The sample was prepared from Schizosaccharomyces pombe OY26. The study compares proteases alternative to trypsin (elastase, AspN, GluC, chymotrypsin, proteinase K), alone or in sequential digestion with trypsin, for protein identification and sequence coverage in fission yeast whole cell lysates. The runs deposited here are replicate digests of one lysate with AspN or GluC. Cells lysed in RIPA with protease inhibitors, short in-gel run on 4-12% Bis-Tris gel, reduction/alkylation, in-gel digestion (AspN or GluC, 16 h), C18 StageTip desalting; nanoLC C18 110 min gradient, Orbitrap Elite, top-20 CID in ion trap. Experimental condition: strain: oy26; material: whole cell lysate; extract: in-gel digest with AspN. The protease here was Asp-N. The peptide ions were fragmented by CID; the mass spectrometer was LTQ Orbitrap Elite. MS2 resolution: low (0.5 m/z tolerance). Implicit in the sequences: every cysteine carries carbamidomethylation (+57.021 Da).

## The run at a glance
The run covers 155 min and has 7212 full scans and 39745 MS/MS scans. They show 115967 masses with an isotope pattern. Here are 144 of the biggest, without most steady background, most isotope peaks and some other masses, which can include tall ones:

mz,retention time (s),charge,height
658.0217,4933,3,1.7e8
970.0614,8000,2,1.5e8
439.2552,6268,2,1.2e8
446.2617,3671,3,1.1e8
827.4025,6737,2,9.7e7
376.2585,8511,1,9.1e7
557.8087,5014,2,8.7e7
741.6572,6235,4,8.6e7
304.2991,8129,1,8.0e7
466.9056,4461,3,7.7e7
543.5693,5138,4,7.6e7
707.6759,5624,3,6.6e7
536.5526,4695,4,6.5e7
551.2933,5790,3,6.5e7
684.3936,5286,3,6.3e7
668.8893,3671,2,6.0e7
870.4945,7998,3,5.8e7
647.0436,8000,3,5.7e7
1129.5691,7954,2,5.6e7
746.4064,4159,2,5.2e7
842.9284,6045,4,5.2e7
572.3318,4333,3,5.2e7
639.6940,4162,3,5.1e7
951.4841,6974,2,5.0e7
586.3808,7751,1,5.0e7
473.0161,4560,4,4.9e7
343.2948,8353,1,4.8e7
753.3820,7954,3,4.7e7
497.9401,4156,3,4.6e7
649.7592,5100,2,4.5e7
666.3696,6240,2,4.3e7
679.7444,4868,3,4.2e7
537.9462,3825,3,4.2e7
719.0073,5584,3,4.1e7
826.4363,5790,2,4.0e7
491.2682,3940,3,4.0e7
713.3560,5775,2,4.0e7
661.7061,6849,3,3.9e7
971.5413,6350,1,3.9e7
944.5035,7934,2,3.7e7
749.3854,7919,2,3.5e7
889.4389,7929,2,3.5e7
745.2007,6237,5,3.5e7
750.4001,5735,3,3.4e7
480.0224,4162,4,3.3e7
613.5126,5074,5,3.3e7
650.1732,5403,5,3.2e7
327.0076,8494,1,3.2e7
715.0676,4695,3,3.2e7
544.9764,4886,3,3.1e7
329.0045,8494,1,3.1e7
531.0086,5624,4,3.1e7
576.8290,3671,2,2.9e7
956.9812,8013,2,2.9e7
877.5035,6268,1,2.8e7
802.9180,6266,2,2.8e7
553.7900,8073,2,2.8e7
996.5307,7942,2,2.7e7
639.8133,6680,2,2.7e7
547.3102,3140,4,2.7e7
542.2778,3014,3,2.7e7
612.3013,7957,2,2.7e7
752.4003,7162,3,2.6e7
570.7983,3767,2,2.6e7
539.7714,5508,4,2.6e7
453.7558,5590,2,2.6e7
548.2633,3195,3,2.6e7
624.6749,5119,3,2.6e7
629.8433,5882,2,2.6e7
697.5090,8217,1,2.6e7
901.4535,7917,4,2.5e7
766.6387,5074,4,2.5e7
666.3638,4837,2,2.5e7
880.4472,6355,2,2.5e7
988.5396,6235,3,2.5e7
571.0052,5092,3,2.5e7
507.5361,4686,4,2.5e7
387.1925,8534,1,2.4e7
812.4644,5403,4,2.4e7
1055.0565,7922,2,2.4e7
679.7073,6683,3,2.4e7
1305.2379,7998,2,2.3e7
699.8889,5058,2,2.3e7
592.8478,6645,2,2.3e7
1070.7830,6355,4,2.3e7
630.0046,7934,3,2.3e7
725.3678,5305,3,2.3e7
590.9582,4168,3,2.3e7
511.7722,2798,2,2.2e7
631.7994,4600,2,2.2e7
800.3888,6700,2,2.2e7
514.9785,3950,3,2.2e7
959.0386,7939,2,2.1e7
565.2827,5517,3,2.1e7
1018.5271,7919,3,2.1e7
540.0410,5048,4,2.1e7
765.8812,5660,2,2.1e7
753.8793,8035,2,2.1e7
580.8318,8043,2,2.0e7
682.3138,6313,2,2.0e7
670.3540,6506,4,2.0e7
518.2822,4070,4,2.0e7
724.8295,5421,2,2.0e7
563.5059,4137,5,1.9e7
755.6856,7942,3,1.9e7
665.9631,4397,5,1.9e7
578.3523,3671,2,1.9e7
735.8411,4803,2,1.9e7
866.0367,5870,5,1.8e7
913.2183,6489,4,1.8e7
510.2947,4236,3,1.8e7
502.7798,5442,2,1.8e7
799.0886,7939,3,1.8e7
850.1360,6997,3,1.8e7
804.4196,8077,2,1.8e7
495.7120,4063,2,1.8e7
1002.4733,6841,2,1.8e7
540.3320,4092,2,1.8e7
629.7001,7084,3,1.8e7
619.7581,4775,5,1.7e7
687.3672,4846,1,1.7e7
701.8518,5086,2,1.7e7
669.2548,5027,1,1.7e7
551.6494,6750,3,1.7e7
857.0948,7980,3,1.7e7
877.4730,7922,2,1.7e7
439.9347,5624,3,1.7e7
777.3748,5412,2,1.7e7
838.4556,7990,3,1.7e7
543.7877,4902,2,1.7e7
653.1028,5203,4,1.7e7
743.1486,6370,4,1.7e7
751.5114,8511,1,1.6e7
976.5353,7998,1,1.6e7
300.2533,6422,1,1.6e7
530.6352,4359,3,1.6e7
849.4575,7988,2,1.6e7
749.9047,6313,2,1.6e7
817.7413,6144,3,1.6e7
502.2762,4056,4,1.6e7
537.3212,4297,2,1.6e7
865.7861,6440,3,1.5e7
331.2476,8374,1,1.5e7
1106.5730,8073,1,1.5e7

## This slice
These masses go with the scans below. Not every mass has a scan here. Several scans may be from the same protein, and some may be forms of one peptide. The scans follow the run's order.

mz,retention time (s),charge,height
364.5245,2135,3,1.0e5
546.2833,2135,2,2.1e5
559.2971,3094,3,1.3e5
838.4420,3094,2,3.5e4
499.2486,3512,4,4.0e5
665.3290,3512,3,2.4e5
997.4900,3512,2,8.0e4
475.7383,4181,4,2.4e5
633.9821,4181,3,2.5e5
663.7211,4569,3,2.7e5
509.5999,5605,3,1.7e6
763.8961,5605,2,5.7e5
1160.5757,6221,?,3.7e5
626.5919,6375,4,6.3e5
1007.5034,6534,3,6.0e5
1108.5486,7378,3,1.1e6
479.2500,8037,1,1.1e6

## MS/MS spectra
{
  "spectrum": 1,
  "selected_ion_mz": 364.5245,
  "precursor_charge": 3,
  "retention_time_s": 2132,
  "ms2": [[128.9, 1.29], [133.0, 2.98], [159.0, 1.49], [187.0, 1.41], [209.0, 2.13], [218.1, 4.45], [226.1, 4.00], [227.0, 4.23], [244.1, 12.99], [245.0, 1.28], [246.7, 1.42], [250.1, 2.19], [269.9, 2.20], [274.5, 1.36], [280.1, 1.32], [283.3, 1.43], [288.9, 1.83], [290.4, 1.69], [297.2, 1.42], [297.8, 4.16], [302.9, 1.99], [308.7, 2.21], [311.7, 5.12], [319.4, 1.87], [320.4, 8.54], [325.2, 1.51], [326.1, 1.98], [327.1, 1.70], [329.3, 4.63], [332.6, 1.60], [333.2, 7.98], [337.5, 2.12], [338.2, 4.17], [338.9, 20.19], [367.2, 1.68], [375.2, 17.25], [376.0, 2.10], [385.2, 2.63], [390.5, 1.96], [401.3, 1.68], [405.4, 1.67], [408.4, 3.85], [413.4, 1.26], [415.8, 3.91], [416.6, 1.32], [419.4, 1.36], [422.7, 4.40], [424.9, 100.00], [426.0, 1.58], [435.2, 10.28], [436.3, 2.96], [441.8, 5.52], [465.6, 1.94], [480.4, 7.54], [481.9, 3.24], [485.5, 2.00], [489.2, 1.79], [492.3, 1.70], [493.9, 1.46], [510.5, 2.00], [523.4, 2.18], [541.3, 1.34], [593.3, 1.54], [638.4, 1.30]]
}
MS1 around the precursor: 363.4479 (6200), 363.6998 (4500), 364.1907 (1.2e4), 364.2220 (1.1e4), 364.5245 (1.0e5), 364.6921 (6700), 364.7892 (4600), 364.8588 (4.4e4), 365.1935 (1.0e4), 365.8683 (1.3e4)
Best hit: DQVRTGPYR 0.99
Marked peaks: 226.1 is b2-H2O | 227.0 is b2-NH3 | 244.1 is b2 | 320.4 is b6-H2O²⁺ or y8-H2O³⁺ | 329.3 is b6²⁺ | 338.2 is y2 | 375.2 is y6²⁺ | 424.9 is y7²⁺ | 435.2 is y3 | 436.3 is y3 M+1

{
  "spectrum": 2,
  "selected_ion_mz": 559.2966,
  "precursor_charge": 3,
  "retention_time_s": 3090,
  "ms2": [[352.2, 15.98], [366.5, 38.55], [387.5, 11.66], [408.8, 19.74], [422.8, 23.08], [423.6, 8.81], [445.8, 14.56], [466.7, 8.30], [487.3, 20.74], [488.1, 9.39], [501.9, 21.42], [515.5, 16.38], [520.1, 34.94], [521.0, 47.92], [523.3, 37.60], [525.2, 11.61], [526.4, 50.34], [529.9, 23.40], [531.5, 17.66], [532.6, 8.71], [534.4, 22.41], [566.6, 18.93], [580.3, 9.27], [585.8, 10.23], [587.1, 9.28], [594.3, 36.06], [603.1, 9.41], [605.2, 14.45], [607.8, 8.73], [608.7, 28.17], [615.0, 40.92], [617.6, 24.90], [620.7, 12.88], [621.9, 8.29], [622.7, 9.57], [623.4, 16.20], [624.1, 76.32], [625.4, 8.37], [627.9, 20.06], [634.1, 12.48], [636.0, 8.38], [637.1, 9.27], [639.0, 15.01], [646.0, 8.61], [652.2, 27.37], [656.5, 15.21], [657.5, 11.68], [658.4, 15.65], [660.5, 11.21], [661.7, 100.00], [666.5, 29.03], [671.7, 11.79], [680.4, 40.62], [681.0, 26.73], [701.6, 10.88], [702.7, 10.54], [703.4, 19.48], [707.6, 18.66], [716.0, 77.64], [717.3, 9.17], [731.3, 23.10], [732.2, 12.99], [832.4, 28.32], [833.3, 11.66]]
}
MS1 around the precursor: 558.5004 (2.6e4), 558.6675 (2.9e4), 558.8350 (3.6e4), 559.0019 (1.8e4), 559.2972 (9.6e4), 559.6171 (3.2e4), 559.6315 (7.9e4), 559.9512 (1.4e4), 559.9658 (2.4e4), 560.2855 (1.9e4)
Best hit: DRPPQHIEGSEIAKV 0.99
Marked peaks: 352.2 is y7²⁺ or b3-NH3 | 366.5 is b6²⁺ | 422.8 is b7²⁺ | 487.3 is b8²⁺ | 521.0 is y14³⁺ | 594.3 is b5 | 615.0 is b11-H2O²⁺ | 624.1 is b11²⁺ | 680.4 is b12²⁺ | 703.4 is y7 | 716.0 is b13²⁺ | 731.3 is b6 | 732.2 is b6 M+1 | 832.4 is y8 | 833.3 is y8 M+1

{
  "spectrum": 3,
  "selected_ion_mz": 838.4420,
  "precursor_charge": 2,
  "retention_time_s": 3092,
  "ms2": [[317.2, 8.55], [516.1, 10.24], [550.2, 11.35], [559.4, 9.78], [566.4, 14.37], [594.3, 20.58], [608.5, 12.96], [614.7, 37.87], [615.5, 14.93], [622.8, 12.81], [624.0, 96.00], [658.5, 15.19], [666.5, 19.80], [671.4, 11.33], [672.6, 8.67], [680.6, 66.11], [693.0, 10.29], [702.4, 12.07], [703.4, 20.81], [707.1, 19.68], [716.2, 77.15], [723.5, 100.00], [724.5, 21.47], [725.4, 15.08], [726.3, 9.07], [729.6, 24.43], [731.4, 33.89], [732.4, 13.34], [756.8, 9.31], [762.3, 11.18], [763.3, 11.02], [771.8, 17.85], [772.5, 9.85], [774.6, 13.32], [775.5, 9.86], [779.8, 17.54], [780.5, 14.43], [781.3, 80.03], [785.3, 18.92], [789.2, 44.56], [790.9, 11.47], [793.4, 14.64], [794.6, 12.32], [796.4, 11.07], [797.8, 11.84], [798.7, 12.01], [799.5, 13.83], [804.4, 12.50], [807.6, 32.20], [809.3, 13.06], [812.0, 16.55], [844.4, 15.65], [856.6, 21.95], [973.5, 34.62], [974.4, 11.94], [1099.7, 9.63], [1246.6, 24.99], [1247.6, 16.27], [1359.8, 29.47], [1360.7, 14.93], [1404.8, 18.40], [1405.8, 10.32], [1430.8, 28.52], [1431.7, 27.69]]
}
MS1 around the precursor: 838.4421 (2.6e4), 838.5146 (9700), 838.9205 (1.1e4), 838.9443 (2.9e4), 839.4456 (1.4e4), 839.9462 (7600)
The same neutral mass as scan 2, at another charge and at about the same time. Shared peaks include scan 2's b5, b6, b11²⁺, b12²⁺ and b13²⁺.
Best hit: DRPPQHIEGSEIAKV 0.99
Marked peaks: 317.2 is y3 | 559.4 is y5 | 594.3 is b5 | 624.0 is b11²⁺ | 680.6 is b12²⁺ | 703.4 is y7 or a6 | 716.2 is b13²⁺ | 731.4 is b6 | 732.4 is b6 M+1 | 781.3 is y14²⁺ | 844.4 is b7 | 973.5 is b8 | 974.4 is b8 M+1 | 1246.6 is b11 | 1247.6 is b11 M+1 | 1359.8 is b12 | 1360.7 is b12 M+1 | 1404.8 is y13 | 1405.8 is y13 M+1 | 1430.8 is b13 | 1431.7 is b13 M+1

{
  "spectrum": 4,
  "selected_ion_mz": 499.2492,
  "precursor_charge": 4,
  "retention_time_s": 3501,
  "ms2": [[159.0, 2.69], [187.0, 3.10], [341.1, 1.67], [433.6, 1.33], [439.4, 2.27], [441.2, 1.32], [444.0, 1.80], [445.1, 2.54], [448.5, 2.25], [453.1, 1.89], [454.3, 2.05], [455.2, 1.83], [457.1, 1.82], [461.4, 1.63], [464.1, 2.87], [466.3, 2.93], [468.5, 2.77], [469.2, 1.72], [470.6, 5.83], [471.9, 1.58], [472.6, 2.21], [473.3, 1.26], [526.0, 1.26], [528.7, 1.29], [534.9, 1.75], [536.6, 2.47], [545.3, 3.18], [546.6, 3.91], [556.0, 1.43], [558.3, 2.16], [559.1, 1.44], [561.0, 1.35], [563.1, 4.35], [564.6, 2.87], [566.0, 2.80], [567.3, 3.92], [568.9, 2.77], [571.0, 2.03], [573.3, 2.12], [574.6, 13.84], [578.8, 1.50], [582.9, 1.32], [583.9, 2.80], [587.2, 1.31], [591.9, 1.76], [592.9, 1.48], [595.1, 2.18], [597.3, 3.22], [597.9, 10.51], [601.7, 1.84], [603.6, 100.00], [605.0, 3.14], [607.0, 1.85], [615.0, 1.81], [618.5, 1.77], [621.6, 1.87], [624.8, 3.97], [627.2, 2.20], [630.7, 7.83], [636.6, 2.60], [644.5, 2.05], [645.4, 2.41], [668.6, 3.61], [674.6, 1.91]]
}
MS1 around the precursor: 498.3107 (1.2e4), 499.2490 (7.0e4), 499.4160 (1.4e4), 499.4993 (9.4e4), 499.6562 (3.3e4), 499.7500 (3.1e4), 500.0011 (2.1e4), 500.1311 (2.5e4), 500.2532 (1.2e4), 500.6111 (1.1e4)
Best hit: DASNNYARGHYTVGKELV 0.95
Marked peaks: 187.0 is b2 | 545.3 is y5 | 574.6 is y15³⁺ | 603.6 is y16³⁺ | 644.5 is y6

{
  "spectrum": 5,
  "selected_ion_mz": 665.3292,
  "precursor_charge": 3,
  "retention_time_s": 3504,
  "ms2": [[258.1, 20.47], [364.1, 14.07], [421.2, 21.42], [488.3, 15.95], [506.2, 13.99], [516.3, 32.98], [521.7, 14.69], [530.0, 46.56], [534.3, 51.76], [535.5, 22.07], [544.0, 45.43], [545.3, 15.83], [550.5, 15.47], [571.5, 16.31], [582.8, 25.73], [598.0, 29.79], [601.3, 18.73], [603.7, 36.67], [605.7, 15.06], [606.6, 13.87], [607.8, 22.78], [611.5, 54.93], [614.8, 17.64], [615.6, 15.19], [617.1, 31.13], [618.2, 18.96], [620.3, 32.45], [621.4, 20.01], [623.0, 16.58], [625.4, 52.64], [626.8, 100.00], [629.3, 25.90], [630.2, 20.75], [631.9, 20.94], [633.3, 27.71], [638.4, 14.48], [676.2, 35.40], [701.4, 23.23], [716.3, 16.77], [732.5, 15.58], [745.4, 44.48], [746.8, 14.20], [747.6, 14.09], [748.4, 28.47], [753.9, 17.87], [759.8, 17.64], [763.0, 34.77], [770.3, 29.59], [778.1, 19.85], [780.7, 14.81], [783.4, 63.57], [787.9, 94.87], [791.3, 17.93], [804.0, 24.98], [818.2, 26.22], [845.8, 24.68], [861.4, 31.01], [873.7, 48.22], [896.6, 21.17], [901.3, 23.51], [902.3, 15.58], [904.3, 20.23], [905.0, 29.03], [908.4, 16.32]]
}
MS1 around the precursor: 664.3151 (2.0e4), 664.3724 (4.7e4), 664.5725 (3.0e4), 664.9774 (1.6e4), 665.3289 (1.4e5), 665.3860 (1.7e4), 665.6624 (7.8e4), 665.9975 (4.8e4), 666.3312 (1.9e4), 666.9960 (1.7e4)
Best hit: DASNNYARGHYTVGKELV 0.99
Marked peaks: 488.3 is y4 | 544.0 is b10²⁺ | 545.3 is y5 | 603.7 is y16³⁺ | 625.4 is b11²⁺ | 676.2 is b12²⁺ | 745.4 is y7 | 746.8 is y13²⁺ | 753.9 is b14²⁺ | 804.0 is y14²⁺ | 818.2 is b15²⁺ | 908.4 is y8

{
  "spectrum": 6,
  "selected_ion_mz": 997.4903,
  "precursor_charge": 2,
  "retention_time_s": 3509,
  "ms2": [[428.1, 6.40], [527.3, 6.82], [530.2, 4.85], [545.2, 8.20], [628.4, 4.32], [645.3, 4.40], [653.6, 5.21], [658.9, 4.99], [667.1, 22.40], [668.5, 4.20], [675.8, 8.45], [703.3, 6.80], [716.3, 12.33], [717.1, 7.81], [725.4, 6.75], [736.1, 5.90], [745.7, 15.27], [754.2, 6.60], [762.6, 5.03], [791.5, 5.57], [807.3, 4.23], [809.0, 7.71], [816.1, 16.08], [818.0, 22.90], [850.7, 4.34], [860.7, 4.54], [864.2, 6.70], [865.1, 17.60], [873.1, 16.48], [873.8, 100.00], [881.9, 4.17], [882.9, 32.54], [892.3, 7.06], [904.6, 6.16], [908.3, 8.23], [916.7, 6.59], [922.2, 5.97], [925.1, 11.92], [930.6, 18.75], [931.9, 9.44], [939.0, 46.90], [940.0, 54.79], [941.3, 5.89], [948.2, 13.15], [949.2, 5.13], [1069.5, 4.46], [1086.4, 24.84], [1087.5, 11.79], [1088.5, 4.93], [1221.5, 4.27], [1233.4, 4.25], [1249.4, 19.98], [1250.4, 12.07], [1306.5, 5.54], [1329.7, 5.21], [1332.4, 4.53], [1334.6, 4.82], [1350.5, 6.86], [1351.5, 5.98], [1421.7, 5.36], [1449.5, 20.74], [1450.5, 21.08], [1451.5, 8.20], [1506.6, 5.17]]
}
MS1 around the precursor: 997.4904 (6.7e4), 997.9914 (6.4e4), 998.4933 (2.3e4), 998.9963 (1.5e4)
The same neutral mass as scan 5, at another charge and at about the same time. Shared peaks include scan 5's b12²⁺, b15²⁺, y5 and y8.
Best hit: DASNNYARGHYTVGKELV 0.99
Marked peaks: 527.3 is y5-H2O | 545.2 is y5 | 675.8 is b12²⁺ | 736.1 is b7 | 818.0 is b15²⁺ | 864.2 is a8 | 882.9 is b16²⁺ | 892.3 is b8 | 904.6 is y16²⁺ | 908.3 is y8 | 939.0 is b17²⁺ | 940.0 is y17²⁺ | 1069.5 is b10-NH3 | 1086.4 is b10 | 1087.5 is b10 M+1 | 1221.5 is a11 | 1249.4 is b11 | 1250.4 is b11 M+1 | 1329.7 is y12 | 1332.4 is b12-H2O | 1350.5 is b12 | 1351.5 is b12 M+1 | 1449.5 is b13 | 1450.5 is b13 M+1 | 1506.6 is b14

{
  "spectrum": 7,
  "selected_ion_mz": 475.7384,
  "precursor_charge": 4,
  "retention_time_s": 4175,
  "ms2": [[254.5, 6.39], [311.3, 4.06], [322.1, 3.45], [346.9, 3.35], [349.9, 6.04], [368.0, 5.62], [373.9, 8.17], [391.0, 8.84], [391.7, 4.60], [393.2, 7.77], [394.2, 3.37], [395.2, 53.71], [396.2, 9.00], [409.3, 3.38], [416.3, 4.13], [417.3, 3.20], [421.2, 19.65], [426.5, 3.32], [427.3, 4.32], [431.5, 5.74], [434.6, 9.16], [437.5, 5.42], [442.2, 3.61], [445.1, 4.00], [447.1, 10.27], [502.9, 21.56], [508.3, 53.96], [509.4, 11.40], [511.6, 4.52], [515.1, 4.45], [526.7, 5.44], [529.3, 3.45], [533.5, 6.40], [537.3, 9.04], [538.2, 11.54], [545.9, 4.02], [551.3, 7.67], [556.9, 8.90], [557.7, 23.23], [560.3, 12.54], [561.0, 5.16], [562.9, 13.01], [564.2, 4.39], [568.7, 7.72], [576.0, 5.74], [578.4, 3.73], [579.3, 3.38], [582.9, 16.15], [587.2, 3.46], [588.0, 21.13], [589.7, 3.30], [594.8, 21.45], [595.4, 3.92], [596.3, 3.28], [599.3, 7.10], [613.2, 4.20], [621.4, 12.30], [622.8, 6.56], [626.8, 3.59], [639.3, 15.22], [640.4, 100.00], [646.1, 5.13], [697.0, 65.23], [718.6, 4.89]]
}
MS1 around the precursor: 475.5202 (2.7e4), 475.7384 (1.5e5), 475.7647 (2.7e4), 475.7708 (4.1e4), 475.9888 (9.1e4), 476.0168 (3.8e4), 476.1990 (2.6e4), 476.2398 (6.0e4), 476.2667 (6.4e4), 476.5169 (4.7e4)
Best hit: DPRAGRYMATCLLYRG 0.99
Marked peaks: 395.2 is y3 | 396.2 is y3 M+1 | 502.9 is b13³⁺ | 508.3 is y4 | 509.4 is y4 M+1 | 560.3 is b10²⁺ | 621.4 is y5 | 640.4 is b11²⁺ | 697.0 is b12²⁺

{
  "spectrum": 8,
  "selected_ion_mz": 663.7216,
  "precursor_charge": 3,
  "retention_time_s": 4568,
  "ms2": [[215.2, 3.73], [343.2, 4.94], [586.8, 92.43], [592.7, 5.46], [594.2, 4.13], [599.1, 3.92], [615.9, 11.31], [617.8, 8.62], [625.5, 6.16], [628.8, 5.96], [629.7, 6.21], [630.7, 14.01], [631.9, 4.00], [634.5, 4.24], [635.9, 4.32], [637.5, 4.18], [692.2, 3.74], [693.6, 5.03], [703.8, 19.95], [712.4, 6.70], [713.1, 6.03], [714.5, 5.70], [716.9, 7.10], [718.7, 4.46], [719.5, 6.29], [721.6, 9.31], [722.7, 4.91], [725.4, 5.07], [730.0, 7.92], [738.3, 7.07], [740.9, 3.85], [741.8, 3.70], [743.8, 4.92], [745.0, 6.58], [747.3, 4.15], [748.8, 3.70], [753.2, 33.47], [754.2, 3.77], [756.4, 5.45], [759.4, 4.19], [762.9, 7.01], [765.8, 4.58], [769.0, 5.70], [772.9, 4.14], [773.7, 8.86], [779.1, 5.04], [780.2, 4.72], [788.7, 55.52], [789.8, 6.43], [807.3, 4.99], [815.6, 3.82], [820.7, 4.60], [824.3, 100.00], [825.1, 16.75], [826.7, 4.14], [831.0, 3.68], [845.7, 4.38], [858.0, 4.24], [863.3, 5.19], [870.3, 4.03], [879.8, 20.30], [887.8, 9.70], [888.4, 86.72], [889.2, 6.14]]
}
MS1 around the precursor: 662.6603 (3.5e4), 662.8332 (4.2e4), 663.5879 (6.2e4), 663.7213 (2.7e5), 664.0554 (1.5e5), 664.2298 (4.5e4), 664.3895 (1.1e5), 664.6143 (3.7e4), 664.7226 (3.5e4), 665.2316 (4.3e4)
Best hit: DVQAAVTTIKAKRTIQFV 0.90
Marked peaks: 215.2 is b2 | 343.2 is b3 | 703.8 is y12²⁺ | 753.2 is y13²⁺ | 788.7 is y14²⁺ | 824.3 is y15²⁺ | 888.4 is y16²⁺

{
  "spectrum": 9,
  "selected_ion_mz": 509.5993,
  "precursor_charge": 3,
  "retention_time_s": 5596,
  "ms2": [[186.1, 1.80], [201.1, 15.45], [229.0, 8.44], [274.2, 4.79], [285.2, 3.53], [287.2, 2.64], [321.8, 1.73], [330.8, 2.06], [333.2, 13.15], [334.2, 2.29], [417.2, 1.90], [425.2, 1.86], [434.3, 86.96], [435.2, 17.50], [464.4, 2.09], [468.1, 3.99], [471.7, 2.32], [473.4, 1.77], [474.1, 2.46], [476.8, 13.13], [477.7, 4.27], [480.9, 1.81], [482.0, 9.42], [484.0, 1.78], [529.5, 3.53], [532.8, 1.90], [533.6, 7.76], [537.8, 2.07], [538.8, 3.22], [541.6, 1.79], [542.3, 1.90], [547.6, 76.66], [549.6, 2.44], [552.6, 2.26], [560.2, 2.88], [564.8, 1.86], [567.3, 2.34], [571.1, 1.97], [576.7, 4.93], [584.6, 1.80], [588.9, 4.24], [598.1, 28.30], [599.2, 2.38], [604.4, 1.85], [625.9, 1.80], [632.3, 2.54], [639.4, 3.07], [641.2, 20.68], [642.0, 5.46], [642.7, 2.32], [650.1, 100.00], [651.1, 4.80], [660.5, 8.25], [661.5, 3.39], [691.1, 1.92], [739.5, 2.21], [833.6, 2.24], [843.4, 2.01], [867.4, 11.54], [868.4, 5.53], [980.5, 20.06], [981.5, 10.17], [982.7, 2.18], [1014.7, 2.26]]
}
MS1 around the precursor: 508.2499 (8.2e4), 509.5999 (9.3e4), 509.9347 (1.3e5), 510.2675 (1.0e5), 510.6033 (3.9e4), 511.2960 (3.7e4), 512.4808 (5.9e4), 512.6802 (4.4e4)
Best hit: DLFHPEQLITGKE 0.99
Marked peaks: 201.1 is a2 | 229.0 is b2 | 274.2 is y5²⁺ | 330.8 is y6²⁺ | 333.2 is y3 | 434.3 is y4 | 435.2 is y4 M+1 | 482.0 is b8-H2O²⁺ | 547.6 is b9²⁺ | 598.1 is b10²⁺ | 641.2 is y11-H2O²⁺ | 650.1 is y11²⁺ | 660.5 is y6 | 661.5 is y6 M+1 | 739.5 is b6 | 867.4 is b7 | 868.4 is b7 M+1 | 980.5 is b8 | 981.5 is b8 M+1 | 1014.7 is y9

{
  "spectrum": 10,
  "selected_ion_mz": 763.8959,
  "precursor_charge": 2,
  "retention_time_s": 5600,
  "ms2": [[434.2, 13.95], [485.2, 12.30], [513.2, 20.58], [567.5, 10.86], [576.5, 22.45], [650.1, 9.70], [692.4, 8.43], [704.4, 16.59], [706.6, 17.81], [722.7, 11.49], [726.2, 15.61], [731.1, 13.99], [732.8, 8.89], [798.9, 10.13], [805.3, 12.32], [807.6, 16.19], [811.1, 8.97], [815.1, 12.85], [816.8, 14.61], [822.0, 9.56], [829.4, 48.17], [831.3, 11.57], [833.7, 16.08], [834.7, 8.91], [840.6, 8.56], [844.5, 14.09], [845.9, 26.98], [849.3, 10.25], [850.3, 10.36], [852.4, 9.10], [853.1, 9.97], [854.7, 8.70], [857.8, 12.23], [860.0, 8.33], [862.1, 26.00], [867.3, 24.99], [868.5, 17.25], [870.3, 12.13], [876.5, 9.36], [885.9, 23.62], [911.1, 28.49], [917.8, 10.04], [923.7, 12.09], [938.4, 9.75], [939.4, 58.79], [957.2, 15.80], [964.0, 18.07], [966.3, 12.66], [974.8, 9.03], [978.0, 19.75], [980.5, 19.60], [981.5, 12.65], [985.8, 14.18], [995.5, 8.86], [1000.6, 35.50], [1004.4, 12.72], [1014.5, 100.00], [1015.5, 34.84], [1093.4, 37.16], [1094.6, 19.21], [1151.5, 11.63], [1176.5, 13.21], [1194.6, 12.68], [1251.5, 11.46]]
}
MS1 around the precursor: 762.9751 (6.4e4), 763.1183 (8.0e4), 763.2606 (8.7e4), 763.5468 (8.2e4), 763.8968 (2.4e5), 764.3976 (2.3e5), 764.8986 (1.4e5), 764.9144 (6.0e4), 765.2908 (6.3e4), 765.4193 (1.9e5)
The same neutral mass as scan 9, at another charge and at about the same time. Recurring here: that scan's b7, b8, y4 and y9.
Best hit: DLFHPEQLITGKE 0.99
Marked peaks: 434.2 is y4 | 485.2 is a4 | 513.2 is b4 | 576.5 is y10²⁺ | 849.3 is b7-H2O | 867.3 is b7 | 980.5 is b8 | 981.5 is b8 M+1 | 1014.5 is y9 | 1015.5 is y9 M+1 | 1093.4 is b9 | 1094.6 is b9 M+1 | 1151.5 is y10 | 1176.5 is b10-H2O | 1194.6 is b10 | 1251.5 is b11

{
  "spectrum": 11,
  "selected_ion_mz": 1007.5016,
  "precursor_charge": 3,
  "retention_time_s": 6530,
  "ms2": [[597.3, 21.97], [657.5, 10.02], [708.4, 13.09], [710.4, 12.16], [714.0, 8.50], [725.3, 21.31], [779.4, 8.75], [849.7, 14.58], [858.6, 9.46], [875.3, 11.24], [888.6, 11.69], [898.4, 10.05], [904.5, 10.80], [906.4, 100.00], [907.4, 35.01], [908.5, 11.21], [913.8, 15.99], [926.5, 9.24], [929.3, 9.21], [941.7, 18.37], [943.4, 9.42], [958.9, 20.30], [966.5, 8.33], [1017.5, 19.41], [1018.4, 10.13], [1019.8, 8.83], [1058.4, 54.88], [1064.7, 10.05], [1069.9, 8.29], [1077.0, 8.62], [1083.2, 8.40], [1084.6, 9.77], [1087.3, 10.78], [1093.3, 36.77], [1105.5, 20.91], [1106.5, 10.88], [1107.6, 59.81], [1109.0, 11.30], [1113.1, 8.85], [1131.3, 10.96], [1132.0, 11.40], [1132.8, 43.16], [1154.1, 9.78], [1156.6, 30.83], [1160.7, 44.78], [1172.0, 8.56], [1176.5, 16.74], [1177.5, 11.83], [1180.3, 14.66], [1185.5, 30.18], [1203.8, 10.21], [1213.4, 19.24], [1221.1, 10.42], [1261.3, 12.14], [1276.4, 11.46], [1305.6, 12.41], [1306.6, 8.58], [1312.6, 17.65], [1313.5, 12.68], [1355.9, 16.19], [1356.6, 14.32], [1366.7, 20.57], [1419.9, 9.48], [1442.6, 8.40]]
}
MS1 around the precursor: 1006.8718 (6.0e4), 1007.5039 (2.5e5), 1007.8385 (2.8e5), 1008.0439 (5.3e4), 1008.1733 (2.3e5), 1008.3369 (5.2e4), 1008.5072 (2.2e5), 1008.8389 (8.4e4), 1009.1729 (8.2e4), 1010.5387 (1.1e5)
Best hit: [+42.0106]-SCPIDSKKLEEICLEAAQPVLKASEY 0.99
Marked peaks: 597.3 is y5 | 710.4 is y6 | 858.6 is b14²⁺ | 906.4 is y8 | 907.4 is y8 M+1 | 1017.5 is y9-NH3 | 1018.4 is y9-NH3 M+1 | 1058.4 is b18²⁺ | 1105.5 is y10 | 1176.5 is y11 | 1177.5 is y11 M+1 | 1203.8 is y21²⁺ or b21-H2O²⁺ | 1261.3 is y22²⁺ | 1305.6 is y12 | 1306.6 is y12 M+1 | 1312.6 is b11-NH3 or b23²⁺ | 1355.9 is b24²⁺ | 1442.6 is b12

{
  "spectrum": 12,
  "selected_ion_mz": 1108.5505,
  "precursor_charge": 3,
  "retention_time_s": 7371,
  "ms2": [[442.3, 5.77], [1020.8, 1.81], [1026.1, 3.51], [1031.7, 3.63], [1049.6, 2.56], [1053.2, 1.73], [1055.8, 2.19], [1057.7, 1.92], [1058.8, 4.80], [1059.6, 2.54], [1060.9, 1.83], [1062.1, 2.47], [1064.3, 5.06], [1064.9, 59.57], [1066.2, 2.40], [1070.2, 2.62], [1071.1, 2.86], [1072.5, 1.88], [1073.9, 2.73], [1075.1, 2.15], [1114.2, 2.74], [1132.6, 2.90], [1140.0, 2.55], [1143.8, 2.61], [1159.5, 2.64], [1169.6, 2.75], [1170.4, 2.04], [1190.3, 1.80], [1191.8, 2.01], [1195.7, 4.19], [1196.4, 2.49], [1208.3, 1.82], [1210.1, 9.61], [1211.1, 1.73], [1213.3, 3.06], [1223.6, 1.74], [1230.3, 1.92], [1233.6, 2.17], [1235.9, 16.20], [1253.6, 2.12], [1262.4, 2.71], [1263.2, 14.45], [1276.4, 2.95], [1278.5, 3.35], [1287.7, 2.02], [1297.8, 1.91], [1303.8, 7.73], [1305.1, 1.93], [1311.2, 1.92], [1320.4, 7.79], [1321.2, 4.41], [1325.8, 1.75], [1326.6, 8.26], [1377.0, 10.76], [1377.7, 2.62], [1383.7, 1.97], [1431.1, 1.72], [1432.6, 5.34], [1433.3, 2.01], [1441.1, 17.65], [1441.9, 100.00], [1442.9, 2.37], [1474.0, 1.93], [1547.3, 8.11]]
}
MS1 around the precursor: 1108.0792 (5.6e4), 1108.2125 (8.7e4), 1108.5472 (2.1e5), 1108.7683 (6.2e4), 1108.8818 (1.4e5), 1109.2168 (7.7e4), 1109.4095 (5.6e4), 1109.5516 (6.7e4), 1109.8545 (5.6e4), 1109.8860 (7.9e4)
Best hit: DGGFSTFFSETGQGKYVPRSIYVDLEPNVI selected as M+1 0.90
Marked peaks: 442.3 is y4 | 1064.9 is b29³⁺ or y19-H2O²⁺ | 1213.3 is b22²⁺ | 1233.6 is b12 | 1320.4 is b24²⁺ | 1377.0 is b25²⁺ | 1441.1 is b26²⁺

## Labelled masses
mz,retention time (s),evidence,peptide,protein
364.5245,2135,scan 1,DQVRTGPYR,tub1
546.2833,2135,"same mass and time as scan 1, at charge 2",DQVRTGPYR,tub1
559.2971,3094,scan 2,DRPPQHIEGSEIAKV,tub1
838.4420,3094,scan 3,DRPPQHIEGSEIAKV,tub1
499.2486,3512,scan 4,DASNNYARGHYTVGKELV,tub1
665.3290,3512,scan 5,DASNNYARGHYTVGKELV,tub1
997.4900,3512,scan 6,DASNNYARGHYTVGKELV,tub1
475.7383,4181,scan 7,DPRAGRYMATCLLYRG,tub1
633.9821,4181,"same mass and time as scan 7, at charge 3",DPRAGRYMATCLLYRG,tub1
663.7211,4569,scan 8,DVQAAVTTIKAKRTIQFV,tub1
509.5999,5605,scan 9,DLFHPEQLITGKE,tub1
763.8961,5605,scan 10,DLFHPEQLITGKE,tub1
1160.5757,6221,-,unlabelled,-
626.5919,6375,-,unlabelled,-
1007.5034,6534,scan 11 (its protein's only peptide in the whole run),[+42.0106]-SCPIDSKKLEEICLEAAQPVLKASEY,dlc1 (rests on one peptide)
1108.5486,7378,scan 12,DGGFSTFFSETGQGKYVPRSIYVDLEPNVI selected as M+1,tub1
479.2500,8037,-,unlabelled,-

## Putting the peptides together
- Scans 1, 2, 3, 4, 5, 6, 7, 8, 9, 10 and 12: 7 peptides of Tubulin alpha-2 chain (tub1, P04689). These scans cover residues 46-115, 306-321, 327-344 and 357-371 of its 449 residues.